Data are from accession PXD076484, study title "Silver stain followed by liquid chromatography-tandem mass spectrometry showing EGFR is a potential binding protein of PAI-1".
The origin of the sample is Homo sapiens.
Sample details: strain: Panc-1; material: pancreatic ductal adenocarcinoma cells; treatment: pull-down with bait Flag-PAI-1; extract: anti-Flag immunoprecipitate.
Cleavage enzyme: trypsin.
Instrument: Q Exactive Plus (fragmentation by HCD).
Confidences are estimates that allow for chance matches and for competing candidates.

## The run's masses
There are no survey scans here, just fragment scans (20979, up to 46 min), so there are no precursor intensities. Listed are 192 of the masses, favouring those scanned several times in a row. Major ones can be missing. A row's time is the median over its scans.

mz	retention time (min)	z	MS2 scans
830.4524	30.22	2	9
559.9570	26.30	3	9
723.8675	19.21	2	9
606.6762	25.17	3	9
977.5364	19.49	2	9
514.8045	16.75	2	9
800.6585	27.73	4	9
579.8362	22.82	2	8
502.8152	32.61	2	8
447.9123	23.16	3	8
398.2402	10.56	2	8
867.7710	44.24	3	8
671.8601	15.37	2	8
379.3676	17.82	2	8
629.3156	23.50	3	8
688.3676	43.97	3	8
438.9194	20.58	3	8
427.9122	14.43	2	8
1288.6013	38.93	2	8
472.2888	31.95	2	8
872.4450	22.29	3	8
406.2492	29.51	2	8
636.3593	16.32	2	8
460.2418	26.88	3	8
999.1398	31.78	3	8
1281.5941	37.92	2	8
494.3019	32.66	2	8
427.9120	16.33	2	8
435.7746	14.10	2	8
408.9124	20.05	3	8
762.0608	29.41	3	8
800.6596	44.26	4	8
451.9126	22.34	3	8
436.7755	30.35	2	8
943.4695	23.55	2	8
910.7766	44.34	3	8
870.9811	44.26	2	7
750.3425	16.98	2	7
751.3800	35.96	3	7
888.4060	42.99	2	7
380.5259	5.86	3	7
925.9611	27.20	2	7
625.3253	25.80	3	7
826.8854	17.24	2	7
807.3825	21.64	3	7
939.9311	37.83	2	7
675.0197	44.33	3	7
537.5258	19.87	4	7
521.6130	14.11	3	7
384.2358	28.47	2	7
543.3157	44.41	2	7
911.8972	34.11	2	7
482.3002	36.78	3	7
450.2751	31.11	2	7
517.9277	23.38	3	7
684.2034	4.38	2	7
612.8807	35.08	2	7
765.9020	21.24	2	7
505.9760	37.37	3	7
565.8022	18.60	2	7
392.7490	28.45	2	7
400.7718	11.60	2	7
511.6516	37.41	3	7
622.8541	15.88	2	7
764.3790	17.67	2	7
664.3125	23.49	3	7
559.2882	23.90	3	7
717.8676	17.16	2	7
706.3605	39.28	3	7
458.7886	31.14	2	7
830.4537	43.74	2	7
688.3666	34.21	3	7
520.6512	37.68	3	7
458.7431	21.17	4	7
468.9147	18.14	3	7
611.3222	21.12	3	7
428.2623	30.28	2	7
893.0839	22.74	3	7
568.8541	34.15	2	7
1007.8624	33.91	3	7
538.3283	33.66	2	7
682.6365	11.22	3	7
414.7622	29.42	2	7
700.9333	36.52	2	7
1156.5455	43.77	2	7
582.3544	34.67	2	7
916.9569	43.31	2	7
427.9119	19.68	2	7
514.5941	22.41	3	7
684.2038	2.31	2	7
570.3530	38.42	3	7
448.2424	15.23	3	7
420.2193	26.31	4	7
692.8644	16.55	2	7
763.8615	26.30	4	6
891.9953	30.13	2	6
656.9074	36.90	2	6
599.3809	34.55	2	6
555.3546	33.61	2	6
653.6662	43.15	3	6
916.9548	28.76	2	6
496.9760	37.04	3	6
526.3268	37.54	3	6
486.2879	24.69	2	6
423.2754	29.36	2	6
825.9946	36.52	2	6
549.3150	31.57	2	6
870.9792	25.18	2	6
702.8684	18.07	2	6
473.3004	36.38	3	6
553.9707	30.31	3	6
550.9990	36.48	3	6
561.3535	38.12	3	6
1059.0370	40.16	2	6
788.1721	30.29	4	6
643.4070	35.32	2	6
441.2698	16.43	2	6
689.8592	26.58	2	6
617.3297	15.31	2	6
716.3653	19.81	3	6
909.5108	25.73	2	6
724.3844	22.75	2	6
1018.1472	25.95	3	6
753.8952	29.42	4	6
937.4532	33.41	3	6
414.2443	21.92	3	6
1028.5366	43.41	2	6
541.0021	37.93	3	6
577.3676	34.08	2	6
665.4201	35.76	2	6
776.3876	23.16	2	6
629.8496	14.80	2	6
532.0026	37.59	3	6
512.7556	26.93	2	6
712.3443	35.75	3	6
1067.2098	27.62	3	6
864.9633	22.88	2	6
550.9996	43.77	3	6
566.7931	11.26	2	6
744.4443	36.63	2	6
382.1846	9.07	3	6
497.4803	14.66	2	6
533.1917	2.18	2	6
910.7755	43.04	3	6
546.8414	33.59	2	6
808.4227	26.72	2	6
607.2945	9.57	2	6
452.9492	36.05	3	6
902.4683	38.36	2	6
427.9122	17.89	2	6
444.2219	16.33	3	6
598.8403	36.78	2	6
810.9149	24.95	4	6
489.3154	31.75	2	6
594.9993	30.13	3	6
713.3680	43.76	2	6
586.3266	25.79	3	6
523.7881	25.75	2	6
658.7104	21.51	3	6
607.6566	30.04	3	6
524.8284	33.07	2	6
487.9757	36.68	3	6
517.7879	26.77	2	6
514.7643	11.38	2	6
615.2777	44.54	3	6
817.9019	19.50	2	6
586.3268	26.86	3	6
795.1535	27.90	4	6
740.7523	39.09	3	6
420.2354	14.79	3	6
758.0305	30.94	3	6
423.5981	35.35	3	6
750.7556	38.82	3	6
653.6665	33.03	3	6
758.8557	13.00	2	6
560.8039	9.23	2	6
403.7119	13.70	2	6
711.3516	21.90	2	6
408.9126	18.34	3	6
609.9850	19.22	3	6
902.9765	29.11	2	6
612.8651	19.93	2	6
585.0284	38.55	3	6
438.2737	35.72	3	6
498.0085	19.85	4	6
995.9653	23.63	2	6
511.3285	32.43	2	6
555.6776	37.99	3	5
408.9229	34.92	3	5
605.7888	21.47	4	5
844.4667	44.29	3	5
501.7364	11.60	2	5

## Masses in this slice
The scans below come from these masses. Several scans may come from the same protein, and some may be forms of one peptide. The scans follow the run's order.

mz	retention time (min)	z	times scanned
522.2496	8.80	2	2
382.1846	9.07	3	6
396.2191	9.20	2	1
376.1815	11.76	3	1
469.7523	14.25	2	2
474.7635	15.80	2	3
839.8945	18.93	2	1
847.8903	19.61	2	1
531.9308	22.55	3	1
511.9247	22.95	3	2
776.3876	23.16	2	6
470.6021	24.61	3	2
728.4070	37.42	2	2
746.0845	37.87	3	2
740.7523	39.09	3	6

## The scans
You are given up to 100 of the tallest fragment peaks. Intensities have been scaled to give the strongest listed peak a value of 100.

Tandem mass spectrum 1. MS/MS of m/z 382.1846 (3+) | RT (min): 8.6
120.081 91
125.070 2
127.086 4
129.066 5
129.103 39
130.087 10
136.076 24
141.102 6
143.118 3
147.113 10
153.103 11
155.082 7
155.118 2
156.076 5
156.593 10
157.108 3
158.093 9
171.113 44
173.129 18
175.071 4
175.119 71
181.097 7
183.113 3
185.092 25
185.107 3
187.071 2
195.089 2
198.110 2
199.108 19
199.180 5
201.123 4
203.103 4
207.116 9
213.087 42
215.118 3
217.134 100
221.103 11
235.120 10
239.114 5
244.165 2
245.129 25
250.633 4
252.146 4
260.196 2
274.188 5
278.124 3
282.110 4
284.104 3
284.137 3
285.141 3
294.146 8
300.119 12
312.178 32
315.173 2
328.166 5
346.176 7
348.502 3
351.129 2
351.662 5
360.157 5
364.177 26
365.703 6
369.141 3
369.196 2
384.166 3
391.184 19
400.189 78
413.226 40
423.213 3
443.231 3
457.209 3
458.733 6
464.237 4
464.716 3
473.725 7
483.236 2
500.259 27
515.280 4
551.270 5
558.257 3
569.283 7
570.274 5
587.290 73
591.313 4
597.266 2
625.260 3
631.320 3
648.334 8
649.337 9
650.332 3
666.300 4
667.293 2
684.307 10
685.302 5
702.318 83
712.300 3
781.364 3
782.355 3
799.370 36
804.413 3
Labelled peaks: 217.134: internal PF-28; 120.081: immonium F; 702.318: y6; 400.189: y7(2+); 587.290: y5; 175.119: y1; 171.113: a2; 213.087: internal PD; 413.226: y3; 799.370: y7; 312.178: y2; 500.259: y4; 185.092: internal PD-28; 245.129: internal PF; 199.108: b2; 391.184: y7-18(2+); 300.119: internal PDS; 221.103: internal TH-18; 684.307: y6-18; 156.593: y2(2+); 158.093: y1-17; 207.116: y3(2+); 294.146: y5(2+); 473.725: y8(2+); 569.283: y5-18; 181.097: b2-18; 346.176: b3; 351.662: y6(2+); 360.157: internal FPD; 328.166: b3-18; 239.114: internal TH; 282.110: internal PDS-18; 175.071: internal SS; 250.633: y4(2+); 457.209: internal PFPD; 348.502: y9(3+); 625.260: internal PDSSTH; 443.231: b4; 781.364: y7-18; 157.108: y1-18; 558.257: b5; 285.141: y5-18(2+); 464.716: y8-18(2+); 483.236: y4-17; 198.110: y3-18(2+)
First choice: TPFPDSSTHR - 99%

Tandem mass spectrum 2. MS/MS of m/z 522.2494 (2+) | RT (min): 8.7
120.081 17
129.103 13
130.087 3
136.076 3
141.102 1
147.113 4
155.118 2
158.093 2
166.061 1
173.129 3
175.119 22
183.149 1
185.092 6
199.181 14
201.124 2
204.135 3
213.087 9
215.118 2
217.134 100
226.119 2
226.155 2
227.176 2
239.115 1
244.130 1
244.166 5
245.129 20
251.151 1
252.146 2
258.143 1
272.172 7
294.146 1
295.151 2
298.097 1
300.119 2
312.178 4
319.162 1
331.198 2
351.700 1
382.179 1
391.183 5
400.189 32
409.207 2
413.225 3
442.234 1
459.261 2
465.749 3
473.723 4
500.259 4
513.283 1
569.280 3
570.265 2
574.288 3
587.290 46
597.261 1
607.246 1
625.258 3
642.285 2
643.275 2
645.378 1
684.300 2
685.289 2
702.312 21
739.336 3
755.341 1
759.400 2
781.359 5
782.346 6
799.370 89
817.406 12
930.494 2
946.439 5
Compared with scan 1, this peptide measures about 101.05 Da lighter. Recurring here: that scan's y3, y4, y5, y5(2+), y6, y7, y7(2+) and y8(2+). Moved by the same mass: scan 1's b3 to 245.129 (b2 here).
Labelled peaks: 217.134: a2; 799.370: y7; 587.290: y5; 400.189: y7(2+); 175.119: y1; 702.312: y6; 245.129: b2; 120.081: immonium F; 213.087: internal PD; 782.346: y7-17; 185.092: internal PD-28; 391.183: y7-18(2+); 946.439: y8; 781.359: y7-18; 500.259: y4; 473.723: y8(2+); 312.178: y2; 413.225: y3; 625.258: internal PDSSTH; 569.280: y5-18; 570.265: y5-17; 295.151: y2-17; 158.093: y1-17; 300.119: internal PDS; 685.289: y6-17; 684.300: y6-18; 294.146: y5(2+); 239.115: internal TH
First choice: PFPDSSTHR - 99%

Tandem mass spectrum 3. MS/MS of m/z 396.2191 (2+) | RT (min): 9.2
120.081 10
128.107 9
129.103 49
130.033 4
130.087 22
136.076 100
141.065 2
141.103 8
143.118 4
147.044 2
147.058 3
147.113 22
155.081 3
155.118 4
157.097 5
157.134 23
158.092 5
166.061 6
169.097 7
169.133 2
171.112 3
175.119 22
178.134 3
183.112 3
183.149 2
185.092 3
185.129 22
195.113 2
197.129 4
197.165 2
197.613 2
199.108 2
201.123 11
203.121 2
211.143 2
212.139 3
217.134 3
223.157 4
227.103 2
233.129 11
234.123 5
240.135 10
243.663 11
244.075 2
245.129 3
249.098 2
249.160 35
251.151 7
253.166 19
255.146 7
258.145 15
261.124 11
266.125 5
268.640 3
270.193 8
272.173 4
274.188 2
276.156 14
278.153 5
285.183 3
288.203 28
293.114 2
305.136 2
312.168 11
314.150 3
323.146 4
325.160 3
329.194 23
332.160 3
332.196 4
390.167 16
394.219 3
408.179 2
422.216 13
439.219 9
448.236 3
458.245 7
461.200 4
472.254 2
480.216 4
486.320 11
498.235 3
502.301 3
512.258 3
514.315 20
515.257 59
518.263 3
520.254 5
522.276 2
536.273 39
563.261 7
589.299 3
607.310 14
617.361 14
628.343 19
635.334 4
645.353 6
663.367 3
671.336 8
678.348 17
Labelled peaks: 136.076: immonium Y; 129.103: y1-18; 536.273: y4; 157.134: a2; 130.087: y1-17; 185.129: b2; 147.113: y1; 678.348: y6; 390.167: internal PYE; 258.145: y2-18; 607.310: y5; 276.156: y2; 240.135: internal AAP; 439.219: y3; 461.200: internal APYE; 589.299: y5-18; 268.640: y4(2+); 332.160: internal APY; 518.263: y4-18
First choice: IAAPYEK - 99%

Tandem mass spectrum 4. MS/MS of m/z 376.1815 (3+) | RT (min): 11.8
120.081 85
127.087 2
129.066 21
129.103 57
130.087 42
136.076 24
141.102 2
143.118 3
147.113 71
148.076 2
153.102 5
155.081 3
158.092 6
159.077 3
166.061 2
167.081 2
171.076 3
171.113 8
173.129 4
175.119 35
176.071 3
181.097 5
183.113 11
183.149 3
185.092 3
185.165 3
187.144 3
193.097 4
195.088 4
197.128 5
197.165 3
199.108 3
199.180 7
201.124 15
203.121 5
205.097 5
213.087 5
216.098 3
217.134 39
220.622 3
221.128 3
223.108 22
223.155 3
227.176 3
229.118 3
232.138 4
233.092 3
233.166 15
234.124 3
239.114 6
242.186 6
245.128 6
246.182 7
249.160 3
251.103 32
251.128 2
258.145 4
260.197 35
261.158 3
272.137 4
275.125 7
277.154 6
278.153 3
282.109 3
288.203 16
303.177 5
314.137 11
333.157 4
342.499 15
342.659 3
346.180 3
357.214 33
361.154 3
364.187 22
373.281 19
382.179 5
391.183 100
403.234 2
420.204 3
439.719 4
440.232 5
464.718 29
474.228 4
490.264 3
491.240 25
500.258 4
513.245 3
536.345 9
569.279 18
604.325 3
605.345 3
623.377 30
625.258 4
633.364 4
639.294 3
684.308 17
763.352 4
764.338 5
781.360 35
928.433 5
Compared with scan 1, this peptide measures about 18.01 Da lighter. The peaks in common include that scan's b2, b3, y1 and y4. Shifted by that mass, divided by the ion's charge: scan 1's y5 to 569.279, y6 to 684.308, y6(2+) to 342.659, y7 to 781.360, y7(2+) to 391.183.
Labelled peaks: 391.183: y7(2+); 120.081: immonium F; 175.119: y1; 781.360: y7; 464.718: y8(2+); 569.279: y5; 684.308: y6; 342.499: y9(3+); 171.113: a2; 158.092: y1-17; 764.338: y7-17; 382.179: y7-18(2+); 181.097: b2-18; 928.433: y8; 500.258: y4; 763.352: y7-18; 346.180: b3; 199.108: b2; 282.109: internal PDS(-18.01); 342.659: y6(2+); 513.245: y9(2+)
First choice: TPFPDS(-18.01)STHR - 80%

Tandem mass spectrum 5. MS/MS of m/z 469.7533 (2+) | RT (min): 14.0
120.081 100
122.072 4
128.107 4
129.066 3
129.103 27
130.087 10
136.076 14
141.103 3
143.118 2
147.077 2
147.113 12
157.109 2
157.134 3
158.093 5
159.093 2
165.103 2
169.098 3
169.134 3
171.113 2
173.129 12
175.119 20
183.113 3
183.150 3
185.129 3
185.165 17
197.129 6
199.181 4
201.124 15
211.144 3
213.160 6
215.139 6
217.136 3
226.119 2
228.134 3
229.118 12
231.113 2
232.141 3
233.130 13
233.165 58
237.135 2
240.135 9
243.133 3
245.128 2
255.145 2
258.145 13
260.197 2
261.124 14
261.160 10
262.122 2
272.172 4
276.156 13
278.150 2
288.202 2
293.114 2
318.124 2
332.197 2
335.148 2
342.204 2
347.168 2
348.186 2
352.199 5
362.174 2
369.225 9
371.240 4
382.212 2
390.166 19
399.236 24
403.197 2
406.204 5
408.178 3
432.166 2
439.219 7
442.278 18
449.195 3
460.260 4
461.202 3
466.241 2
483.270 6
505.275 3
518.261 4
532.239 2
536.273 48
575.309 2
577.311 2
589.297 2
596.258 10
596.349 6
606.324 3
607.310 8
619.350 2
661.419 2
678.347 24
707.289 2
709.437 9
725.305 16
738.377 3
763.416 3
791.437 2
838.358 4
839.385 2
Against scan 3, the neutral mass is about 147.07 Da heavier. Recurring here: scan 3's y1, y2, y3, y4, y5 and y6. Shifted by that mass: scan 3's b2 to 332.197 (b3 here).
Labelled peaks: 120.081: immonium F; 233.165: a2; 536.273: y4; 129.103: y1-18; 678.347: y6; 390.166: internal PYE; 136.076: immonium Y; 261.124: internal PY; 258.145: y2-18; 276.156: y2; 233.130: internal PY-28; 147.113: y1; 261.160: b2; 130.087: y1-17; 240.135: internal AAP; 607.310: y5; 439.219: y3; 518.261: y4-18; 461.202: internal APYE; 157.134: internal IA-28; 141.103: internal AP-28; 185.129: internal IA; 169.098: internal AP; 791.437: y7; 332.197: b3; 403.197: internal AAPY; 293.114: internal YE; 589.297: y5-18
First choice: FIAAPYEK - 99%

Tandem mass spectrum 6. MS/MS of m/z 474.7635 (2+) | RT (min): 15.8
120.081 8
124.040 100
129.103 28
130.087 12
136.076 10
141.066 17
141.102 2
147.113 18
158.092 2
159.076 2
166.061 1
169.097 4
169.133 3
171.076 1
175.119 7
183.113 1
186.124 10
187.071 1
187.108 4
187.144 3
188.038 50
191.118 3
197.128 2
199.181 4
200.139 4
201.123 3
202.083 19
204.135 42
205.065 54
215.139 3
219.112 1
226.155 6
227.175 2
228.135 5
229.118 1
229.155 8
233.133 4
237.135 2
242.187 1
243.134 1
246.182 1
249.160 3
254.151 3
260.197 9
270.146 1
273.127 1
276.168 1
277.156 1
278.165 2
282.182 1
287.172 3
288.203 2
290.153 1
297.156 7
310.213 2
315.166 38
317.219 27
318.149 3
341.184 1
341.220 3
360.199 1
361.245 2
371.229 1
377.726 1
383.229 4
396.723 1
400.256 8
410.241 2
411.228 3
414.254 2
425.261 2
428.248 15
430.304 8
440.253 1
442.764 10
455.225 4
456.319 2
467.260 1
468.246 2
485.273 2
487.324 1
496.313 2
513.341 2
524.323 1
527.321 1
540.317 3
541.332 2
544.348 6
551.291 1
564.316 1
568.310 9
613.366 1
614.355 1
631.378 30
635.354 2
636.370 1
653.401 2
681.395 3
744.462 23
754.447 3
Labelled peaks: 205.065: b2; 204.135: y2; 315.166: internal ISN; 631.378: y6; 129.103: y1-18; 317.219: y3; 744.462: y7; 147.113: y1; 141.066: b2-64; 130.087: y1-17; 442.764: p-64(2+); 186.124: y2-18; 568.310: b6-64; 430.304: y4; 297.156: internal ISN-18; 544.348: y5; 187.108: y2-17; 455.225: b5-64; 254.151: b3-64; 318.149: b3; 341.220: internal NLL; 681.395: b7-64; 613.366: y6-18; 341.184: b4-64; 527.321: y5-17; 290.153: a3; 614.355: y6-17
First choice: GM(+15.99)ISNLLGK - 99%

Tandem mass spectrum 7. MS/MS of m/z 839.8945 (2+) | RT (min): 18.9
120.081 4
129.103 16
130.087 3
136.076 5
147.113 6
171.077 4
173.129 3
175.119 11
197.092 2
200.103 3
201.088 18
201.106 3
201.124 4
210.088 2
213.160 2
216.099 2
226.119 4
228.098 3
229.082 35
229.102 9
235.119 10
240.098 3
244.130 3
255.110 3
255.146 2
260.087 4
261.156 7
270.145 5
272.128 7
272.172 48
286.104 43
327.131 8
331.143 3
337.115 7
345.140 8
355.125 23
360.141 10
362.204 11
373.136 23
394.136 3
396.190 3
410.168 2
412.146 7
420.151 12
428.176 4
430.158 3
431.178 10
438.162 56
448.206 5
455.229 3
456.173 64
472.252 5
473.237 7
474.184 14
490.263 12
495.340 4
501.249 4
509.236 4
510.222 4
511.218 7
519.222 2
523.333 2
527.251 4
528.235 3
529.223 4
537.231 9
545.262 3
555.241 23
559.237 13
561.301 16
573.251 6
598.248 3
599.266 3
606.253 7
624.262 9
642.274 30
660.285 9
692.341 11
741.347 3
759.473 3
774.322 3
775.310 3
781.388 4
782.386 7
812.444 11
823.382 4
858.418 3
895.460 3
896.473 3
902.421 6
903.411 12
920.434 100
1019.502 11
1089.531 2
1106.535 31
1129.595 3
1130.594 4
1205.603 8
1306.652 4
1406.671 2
Labelled peaks: 920.434: y8; 456.173: b5-18; 286.104: b3; 229.082: b2; 1106.535: y10; 642.274: b7-18; 373.136: b4; 555.241: b6-18; 355.125: b4-18; 201.088: a2; 561.301: y5; 129.103: y1-18; 474.184: b5; 559.237: internal PMMAQ; 490.263: y4; 903.411: y8-17; 362.204: y3; 692.341: y6; 1019.502: y9; 431.178: internal PMMA; 360.141: internal PMM; 660.285: b7; 229.102: internal PM; 1205.603: y11; 345.140: a4; 473.237: y4-17; 261.156: y2; 573.251: b6; 902.421: y8-18; 147.113: y1; 472.252: y4-18; 501.249: y9-18(2+); 823.382: y7; 1306.652: y12; 260.087: internal DGS; 201.124: internal TV; 173.129: internal TV-28; 201.106: internal PM-28; 130.087: y1-17; 331.143: internal MAQ; 200.103: internal AQ; 545.262: y10-17(2+); 741.347: b8-18; 244.130: y2-17; 216.099: internal TN
First choice: (+26.02)-SDGSTVSVPMMAQTNK - 90%

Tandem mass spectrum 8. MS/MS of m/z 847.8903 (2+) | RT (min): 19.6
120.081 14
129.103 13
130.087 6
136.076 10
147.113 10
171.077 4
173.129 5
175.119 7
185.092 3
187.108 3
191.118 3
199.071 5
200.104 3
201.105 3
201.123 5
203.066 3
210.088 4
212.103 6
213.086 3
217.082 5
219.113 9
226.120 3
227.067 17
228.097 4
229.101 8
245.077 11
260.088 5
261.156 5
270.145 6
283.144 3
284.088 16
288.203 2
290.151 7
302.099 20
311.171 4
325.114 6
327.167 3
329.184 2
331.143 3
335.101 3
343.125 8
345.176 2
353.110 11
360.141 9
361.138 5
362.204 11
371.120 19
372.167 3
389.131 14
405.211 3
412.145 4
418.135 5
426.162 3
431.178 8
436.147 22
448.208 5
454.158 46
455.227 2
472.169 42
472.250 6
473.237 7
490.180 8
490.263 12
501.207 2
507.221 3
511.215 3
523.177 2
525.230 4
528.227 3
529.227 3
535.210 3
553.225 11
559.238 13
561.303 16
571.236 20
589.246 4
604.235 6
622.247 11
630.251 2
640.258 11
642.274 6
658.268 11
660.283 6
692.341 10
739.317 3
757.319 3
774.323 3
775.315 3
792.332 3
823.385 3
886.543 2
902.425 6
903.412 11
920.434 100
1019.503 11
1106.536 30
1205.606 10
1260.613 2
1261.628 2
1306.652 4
Against scan 7, this peptide measures about 15.99 Da heavier. Shared peaks include scan 7's y5, y6, y7, y8, y9, y10, y11 and y12. Shifted by that mass: scan 7's b2 to 245.077, b3 to 302.099, b4 to 389.131, b5 to 490.180, b6 to 589.246.
Labelled peaks: 920.434: y8; 472.169: b5-18; 1106.536: y10; 302.099: b3; 571.236: b6-18; 371.120: b4-18; 227.067: b2-18; 284.088: b3-18; 561.303: y5; 389.131: b4; 129.103: y1-18; 559.238: internal PMMAQ; 490.263: y4; 245.077: b2; 658.268: b7-18; 362.204: y3; 1019.503: y9; 903.412: y8-17; 692.341: y6; 1205.606: y11; 147.113: y1; 360.141: internal PMM; 431.178: internal PMMA; 490.180: b5; 229.101: internal PM; 473.237: y4-17; 902.425: y8-18; 472.250: y4-18; 130.087: y1-17; 660.283: internal PMMAQT; 201.123: internal TV; 217.082: a2; 261.156: y2; 173.129: internal TV-28; 361.138: a4; 260.088: internal DGS; 589.246: b6; 1306.652: y12; 201.105: internal PM-28; 187.108: internal VS; 331.143: internal MAQ; 823.385: y7; 200.104: internal AQ; 345.176: y3-17
First choice: (+42.01)-SDGSTVSVPMMAQTNK - 90%

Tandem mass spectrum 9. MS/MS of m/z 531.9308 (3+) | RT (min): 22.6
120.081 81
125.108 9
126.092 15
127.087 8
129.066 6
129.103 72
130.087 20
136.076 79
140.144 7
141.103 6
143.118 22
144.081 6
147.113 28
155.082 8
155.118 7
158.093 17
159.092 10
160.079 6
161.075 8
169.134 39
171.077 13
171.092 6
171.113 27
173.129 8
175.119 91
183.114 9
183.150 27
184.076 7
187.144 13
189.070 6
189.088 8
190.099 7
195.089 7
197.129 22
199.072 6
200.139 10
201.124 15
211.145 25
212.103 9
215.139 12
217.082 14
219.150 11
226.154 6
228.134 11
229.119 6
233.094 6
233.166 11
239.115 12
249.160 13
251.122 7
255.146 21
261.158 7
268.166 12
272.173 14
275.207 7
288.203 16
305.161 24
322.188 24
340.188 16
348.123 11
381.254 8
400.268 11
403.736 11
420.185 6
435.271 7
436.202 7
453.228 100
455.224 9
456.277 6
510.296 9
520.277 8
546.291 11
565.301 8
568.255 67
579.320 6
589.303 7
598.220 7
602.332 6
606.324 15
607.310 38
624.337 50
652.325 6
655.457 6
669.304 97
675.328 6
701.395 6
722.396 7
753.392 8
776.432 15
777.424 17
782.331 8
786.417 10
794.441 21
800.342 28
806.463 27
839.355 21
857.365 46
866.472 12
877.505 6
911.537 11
Labelled peaks: 453.228: y3; 669.304: y5; 175.119: y1; 120.081: immonium F; 568.255: y4; 624.337: b5; 857.365: y7; 607.310: b5-17; 800.342: y6; 183.150: internal PL-28; 171.113: b1; 211.145: internal PL; 322.188: y2; 305.161: y2-17; 143.118: a1; 839.355: y7-18; 794.441: b7; 158.093: y1-17; 340.188: internal PLE; 776.432: b7-18; 606.324: b5-18; 217.082: internal TD; 268.166: b2; 228.134: internal NL; 348.123: internal MTD; 200.139: internal NL-28; 510.296: b4; 161.075: internal GM-28; 381.254: b3; 189.088: internal TD-28; 782.331: y6-18; 436.202: y3-17; 189.070: internal GM; 233.094: internal MT; 420.185: y7-18(2+); 199.072: internal TD-18
First choice: (+42.01)-KPLENLGMTDMFR - 85%

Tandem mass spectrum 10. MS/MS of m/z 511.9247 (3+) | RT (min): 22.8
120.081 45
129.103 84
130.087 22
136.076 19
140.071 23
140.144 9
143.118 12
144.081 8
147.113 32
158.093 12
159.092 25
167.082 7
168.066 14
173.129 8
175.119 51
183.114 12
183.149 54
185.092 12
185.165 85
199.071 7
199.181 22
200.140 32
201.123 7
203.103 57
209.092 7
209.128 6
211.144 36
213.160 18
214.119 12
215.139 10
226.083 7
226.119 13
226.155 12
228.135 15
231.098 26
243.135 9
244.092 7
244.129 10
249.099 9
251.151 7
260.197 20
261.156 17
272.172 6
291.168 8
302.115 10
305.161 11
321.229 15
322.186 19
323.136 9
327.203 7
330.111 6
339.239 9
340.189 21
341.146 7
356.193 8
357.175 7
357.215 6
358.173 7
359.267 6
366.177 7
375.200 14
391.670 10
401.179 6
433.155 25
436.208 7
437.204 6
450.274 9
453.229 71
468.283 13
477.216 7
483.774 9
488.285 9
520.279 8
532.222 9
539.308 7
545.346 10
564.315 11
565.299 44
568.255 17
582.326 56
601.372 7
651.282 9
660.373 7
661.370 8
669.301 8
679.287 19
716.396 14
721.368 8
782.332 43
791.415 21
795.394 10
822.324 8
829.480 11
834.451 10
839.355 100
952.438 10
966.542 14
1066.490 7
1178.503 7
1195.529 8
Compared with scan 9, this peptide measures about 60.02 Da lighter. Shared peaks include scan 9's y1, y2, y3 and y4.
Labelled peaks: 839.355: y7; 453.229: y3; 582.326: b5; 175.119: y1; 120.081: immonium F; 565.299: b5-17; 782.332: y6; 340.189: internal PLE; 322.186: y2; 568.255: y4; 321.229: b3-18; 468.283: b4; 226.155: b2; 158.093: y1-17; 305.161: y2-17; 564.315: b5-18; 952.438: y8; 391.670: y6(2+); 450.274: b4-18; 339.239: b3; 822.324: y7-17; 1195.529: y10; 357.175: internal LEN; 1066.490: y9; 1178.503: y10-17; 209.128: b2-17; 330.111: internal MT(-18.01)D
First choice: KPLENLGMT(-18.01)DMFR - 85%

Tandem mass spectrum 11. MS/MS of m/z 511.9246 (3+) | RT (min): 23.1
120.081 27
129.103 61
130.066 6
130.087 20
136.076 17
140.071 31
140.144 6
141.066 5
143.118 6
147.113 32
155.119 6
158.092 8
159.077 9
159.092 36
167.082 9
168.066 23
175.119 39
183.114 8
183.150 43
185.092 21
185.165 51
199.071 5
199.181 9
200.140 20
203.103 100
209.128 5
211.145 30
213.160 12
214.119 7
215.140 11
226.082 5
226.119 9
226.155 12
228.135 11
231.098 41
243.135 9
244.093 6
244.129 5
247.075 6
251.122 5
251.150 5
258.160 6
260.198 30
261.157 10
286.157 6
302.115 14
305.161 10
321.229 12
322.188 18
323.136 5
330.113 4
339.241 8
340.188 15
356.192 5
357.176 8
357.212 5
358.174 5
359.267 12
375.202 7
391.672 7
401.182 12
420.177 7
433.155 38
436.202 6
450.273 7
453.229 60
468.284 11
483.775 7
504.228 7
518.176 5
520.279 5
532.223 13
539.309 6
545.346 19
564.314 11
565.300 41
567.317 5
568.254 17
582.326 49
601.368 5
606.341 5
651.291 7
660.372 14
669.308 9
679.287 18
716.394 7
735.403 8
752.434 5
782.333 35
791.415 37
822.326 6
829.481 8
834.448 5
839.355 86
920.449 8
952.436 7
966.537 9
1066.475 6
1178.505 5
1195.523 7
Same precursor as scan 10 and at about the same time. Recurring here: that scan's y3, y4, y6, y6(2+), y7, y8, y9 and y10.
Labelled peaks: 839.355: y7; 453.229: y3; 582.326: b5; 565.300: b5-17; 175.119: y1; 782.333: y6; 120.081: immonium F; 322.188: y2; 568.254: y4; 340.188: internal PLE; 321.229: b3-18; 226.155: b2; 468.284: b4; 564.314: b5-18; 305.161: y2-17; 735.403: b7-17; 357.176: internal LEN; 339.241: b3; 158.092: y1-17; 1195.523: y10; 420.177: y7(2+); 651.291: y5; 450.273: b4-18; 952.436: y8; 391.672: y6(2+); 822.326: y7-17; 436.202: y3-17; 1066.475: y9; 1178.505: y10-17; 209.128: b2-17; 752.434: b7; 567.317: internal PLENL; 330.113: internal MT(-18.01)D
First choice: KPLENLGMT(-18.01)DMFR - 85%

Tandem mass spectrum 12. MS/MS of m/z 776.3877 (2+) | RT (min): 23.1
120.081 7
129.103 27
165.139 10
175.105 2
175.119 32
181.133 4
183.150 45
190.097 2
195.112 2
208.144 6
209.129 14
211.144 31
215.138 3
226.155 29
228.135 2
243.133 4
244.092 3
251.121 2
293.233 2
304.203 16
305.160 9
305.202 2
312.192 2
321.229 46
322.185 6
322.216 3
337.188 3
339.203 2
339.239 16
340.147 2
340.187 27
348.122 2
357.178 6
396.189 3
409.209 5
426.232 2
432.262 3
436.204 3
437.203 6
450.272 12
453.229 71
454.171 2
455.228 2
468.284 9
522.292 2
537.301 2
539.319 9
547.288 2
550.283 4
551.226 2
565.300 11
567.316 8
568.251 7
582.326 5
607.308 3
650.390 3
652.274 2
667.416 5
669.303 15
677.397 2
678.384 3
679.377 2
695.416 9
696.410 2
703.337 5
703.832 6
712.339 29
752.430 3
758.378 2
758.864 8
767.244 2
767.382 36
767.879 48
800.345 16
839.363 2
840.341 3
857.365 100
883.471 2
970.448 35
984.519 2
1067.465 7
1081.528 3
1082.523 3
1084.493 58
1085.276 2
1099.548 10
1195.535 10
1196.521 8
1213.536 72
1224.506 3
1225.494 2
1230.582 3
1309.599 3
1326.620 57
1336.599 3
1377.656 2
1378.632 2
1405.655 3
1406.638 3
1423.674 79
Against scan 10, this peptide measures about 18.01 Da heavier. Recurring here: that scan's b2, b3, b4, b5, y1, y2, y3 and y4. Shifted by that mass: that scan's y6 to 800.345, y7 to 857.365, y8 to 970.448, y9 to 1084.493, y10 to 1213.536.
Labelled peaks: 857.365: y7; 1423.674: y12; 1213.536: y10; 453.229: y3; 1084.493: y9; 1326.620: y11; 767.879: p-17(2+); 321.229: b3-18; 183.150: internal PL-28; 767.382: p-18(2+); 970.448: y8; 175.119: y1; 211.144: internal PL; 226.155: b2; 712.339: y12(2+); 340.187: internal PLE; 800.345: y6; 339.239: b3; 669.303: y5; 209.129: b2-17; 450.272: b4-18; 565.300: b5-17; 1099.548: b10; 1195.535: y10-18; 468.284: b4; 305.160: y2-17; 695.416: b6; 567.316: internal PLENL; 1067.465: y9-17; 120.081: immonium F; 568.251: y4; 208.144: b2-18; 322.185: y2; 357.178: internal LEN; 703.832: y12-17(2+); 582.326: b5; 703.337: y12-18(2+); 667.416: a6; 243.133: internal LE; 678.384: b6-17; 1406.638: y12-17; 215.138: internal LE-28; 840.341: y7-17; 1309.599: y11-17; 1082.523: b10-17; 436.204: y3-17; 1230.582: b11; 322.216: b3-17; 244.092: internal EN; 1405.655: y12-18; 1081.528: b10-18; 752.430: b7; 228.135: internal NL; 883.471: b8; 551.226: y4-17; 984.519: b9; 348.122: internal MTD; 677.397: b6-18; 1377.656: b12; 339.203: b6-18(2+); 652.274: y5-17
First choice: KPLENLGMTDMFR - 99%

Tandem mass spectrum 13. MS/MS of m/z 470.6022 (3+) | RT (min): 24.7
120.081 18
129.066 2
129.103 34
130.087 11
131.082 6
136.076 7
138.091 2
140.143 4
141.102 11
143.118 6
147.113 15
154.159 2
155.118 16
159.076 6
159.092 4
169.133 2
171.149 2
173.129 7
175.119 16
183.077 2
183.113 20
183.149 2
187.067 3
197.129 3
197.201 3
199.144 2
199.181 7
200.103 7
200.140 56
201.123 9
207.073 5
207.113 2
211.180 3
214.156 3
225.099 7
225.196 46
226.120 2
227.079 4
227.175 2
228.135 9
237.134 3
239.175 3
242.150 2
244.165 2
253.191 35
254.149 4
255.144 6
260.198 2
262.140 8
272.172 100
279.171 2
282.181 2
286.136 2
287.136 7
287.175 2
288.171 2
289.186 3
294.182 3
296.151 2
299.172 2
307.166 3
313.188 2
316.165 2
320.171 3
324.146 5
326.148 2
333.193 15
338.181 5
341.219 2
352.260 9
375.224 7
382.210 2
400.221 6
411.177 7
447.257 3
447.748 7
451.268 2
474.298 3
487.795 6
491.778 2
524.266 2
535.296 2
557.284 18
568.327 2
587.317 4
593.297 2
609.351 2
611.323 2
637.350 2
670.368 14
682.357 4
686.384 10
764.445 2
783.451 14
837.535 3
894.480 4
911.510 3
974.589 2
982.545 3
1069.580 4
Labelled peaks: 200.140: a2; 129.103: y1-18; 557.284: y4; 333.193: y2; 147.113: y1; 670.368: y5; 783.451: y6; 130.087: y1-17; 228.135: b2; 287.136: internal SAQ; 447.748: y7-17(2+); 411.177: internal SHW; 400.221: internal LSAQ; 338.181: internal ISH; 1069.580: y9; 159.092: immonium W; 894.480: y7-17; 982.545: y8; 447.257: y7-18(2+); 911.510: y7; 320.171: internal ISH-18; 451.268: internal LISH; 313.188: internal AQL; 535.296: y9(2+); 341.219: b3; 491.778: y8(2+); 524.266: internal ISHW; 316.165: y2-17
First choice: NILSAQLISHWK - 99%

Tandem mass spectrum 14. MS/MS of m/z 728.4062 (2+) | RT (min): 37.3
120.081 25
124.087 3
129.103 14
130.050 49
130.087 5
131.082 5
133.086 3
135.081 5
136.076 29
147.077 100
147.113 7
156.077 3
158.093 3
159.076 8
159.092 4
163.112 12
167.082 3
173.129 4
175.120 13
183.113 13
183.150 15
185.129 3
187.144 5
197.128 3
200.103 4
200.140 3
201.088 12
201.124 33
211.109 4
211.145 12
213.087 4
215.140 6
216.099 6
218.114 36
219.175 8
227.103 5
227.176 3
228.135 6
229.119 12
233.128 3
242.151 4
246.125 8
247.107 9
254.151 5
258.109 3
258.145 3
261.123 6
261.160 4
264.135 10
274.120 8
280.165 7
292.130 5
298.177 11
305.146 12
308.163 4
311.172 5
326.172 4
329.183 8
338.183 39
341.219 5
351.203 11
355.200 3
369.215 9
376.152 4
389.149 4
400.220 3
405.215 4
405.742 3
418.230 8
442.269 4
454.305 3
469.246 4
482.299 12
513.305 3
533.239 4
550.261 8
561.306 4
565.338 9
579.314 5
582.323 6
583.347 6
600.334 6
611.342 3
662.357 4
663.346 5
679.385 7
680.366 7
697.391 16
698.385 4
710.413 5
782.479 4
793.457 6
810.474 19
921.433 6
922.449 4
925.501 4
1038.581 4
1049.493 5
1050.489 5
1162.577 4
Labelled peaks: 147.077: y1; 130.050: y1-17; 218.114: y2; 201.124: a2; 305.146: y3; 229.119: b2; 482.299: internal PLSAL; 201.088: y2-17; 298.177: a3; 369.215: internal PLSA; 329.183: internal LTN; 418.230: y4; 583.347: internal PLSALT; 579.314: b6-18; 341.219: internal NIL; 311.172: internal LTN-18; 710.413: b7; 442.269: internal LTNI; 211.109: b2-18; 308.163: b3-18; 326.172: b3; 1038.581: b10; 200.103: y2-18; 925.501: b9; 400.220: y4-18; 513.305: y5-18
First choice: EVPLSALTNILSAQ - 99%

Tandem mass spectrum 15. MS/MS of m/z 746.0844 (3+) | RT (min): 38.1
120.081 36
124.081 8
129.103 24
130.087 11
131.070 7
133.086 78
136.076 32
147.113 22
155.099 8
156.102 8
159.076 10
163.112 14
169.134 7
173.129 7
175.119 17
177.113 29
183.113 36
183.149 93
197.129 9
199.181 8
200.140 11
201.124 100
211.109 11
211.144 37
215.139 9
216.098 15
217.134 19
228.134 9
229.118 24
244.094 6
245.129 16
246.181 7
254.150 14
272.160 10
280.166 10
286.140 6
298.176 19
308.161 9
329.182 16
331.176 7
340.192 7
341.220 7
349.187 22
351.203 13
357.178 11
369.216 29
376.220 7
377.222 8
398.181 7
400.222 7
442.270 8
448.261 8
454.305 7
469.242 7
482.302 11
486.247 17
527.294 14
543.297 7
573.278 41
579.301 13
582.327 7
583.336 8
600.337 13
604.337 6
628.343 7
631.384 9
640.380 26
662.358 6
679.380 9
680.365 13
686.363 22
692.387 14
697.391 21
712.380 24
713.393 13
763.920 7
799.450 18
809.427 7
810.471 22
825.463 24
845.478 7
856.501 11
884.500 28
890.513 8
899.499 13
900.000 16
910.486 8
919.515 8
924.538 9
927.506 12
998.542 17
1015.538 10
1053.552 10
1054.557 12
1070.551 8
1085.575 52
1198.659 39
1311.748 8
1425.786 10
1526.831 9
Relative to scan 14, this peptide measures about 780.43 Da heavier. Shared peaks include scan 14's b2. Shifted by that mass: that scan's y1 to 927.506 (y7 here), y2 to 998.542 (y8 here), y3 to 1085.575 (y9 here), y4 to 1198.659 (y10 here).
Labelled peaks: 201.124: a2; 1085.575: y9; 573.278: y4; 1198.659: y10; 369.216: internal PLSA; 129.103: y1-18; 229.118: b2; 686.363: y5; 349.187: y2; 147.113: y1; 298.176: a3; 799.450: y6; 486.247: y3; 998.542: y8; 329.182: internal LTN; 900.000: y16(2+) M+1; 254.150: internal LSA-18; 713.393: y12(2+); 899.499: y16(2+); 927.506: y7; 130.087: y1-17; 211.109: b2-18; 272.160: internal LSA; 1425.786: y12; 1526.831: y13; 308.161: b3-18; 442.270: internal LTNI; 910.486: y7-17; 1311.748: y11; 331.176: y2-18; 400.222: internal ALTN; 763.920: y13(2+); 341.220: internal NIL
First choice: EVPLSALTNILSAQLISHW(+15.99)K - 90%

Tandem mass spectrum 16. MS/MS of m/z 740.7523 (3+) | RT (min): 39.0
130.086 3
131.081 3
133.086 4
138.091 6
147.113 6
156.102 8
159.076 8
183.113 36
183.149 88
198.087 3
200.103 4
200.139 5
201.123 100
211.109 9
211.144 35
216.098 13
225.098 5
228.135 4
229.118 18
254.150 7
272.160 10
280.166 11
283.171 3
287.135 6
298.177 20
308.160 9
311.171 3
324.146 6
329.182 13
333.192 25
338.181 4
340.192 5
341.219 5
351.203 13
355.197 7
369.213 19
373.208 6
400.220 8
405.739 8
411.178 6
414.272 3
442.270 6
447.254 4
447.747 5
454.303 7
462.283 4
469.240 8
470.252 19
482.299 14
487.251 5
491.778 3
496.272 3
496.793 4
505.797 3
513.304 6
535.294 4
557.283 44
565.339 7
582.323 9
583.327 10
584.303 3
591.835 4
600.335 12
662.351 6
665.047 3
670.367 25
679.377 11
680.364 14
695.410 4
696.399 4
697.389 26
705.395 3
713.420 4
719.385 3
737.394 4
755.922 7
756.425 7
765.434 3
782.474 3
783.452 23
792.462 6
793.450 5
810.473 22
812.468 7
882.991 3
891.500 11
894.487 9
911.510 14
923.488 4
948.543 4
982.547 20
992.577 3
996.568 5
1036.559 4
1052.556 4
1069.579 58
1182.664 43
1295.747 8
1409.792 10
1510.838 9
Relative to scan 15, this peptide measures about 16.00 Da lighter. The peaks in common include that scan's b2 and y1. Moved by the same mass: scan 15's y2 to 333.192, y3 to 470.252, y4 to 557.283, y5 to 670.367, y6 to 783.452.
Labelled peaks: 201.123: a2; 183.149: internal PL-28; 1069.579: y9; 557.283: y4; 1182.664: y10; 211.144: internal PL; 670.367: y5; 333.192: y2; 783.452: y6; 982.547: y8; 298.177: a3; 470.252: y3; 369.213: internal PLSA; 229.118: b2; 911.510: y7; 482.299: internal PLSAL; 216.098: internal TN; 329.182: internal LTN; 891.500: y16(2+); 272.160: internal LSA; 583.327: y10-17(2+); 1409.792: y12; 1510.838: y13; 211.109: b2-18; 894.487: y7-17; 308.160: b3-18; 1295.747: y11; 159.076: internal SA; 400.220: internal ALTN; 756.425: y13(2+) M+1; 755.922: y13(2+); 254.150: internal LSA-18; 812.468: y14(2+); 147.113: y1; 324.146: internal HW; 287.135: internal SAQ; 411.178: internal SHW; 373.208: internal SALT; 793.450: b8-18; 447.747: y7-17(2+); 225.098: internal SH; 200.139: internal NI-28; 341.219: internal NIL; 996.568: y18(2+); 535.294: y9(2+); 1052.556: y9-17; 200.103: internal AQ; 591.835: y10(2+); 447.254: y7-18(2+); 696.399: y12-18(2+); 338.181: internal ISH; 228.135: internal NI; 491.778: y8(2+); 705.395: y12(2+); 131.081: internal SA-28; 882.991: y16-17(2+); 198.087: internal TN-18; 311.171: internal LTN-18; 130.086: y1-17; 765.434: y6-18
First choice: EVPLSALTNILSAQLISHWK - 99%

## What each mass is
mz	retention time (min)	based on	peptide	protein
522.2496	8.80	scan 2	PFPDSSTHR	SERPINE1
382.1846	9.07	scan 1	TPFPDSSTHR	SERPINE1
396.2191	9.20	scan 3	IAAPYEK	SERPINE1
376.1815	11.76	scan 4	TPFPDS(-18.01)STHR (uncertain)	SERPINE1, if the peptide is right
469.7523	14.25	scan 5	FIAAPYEK	SERPINE1
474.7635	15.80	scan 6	GM(+15.99)ISNLLGK	SERPINE1
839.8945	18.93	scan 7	(+26.02)-SDGSTVSVPMMAQTNK	SERPINE1
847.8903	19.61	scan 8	(+42.01)-SDGSTVSVPMMAQTNK	SERPINE1
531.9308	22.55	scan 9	(+42.01)-KPLENLGMTDMFR	SERPINE1
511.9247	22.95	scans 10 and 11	KPLENLGMT(-18.01)DMFR	SERPINE1
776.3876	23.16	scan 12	KPLENLGMTDMFR	SERPINE1
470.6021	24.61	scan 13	NILSAQLISHWK	SERPINE1
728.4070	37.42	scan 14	EVPLSALTNILSAQ	SERPINE1
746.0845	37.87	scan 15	EVPLSALTNILSAQLISHW(+15.99)K	SERPINE1
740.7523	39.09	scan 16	EVPLSALTNILSAQLISHWK	SERPINE1

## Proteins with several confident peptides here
- Scans 1, 2, 3, 5, 6, 7, 8, 9, 10, 11, 12, 13, 14, 15 and 16: 10 peptides of Plasminogen activator inhibitor 1 (SERPINE1, P05121). These scans cover residues 169-177, 200-209, 215-230, 259-286 and 311-323 of its 402 residues. Scan 4 may belong here too.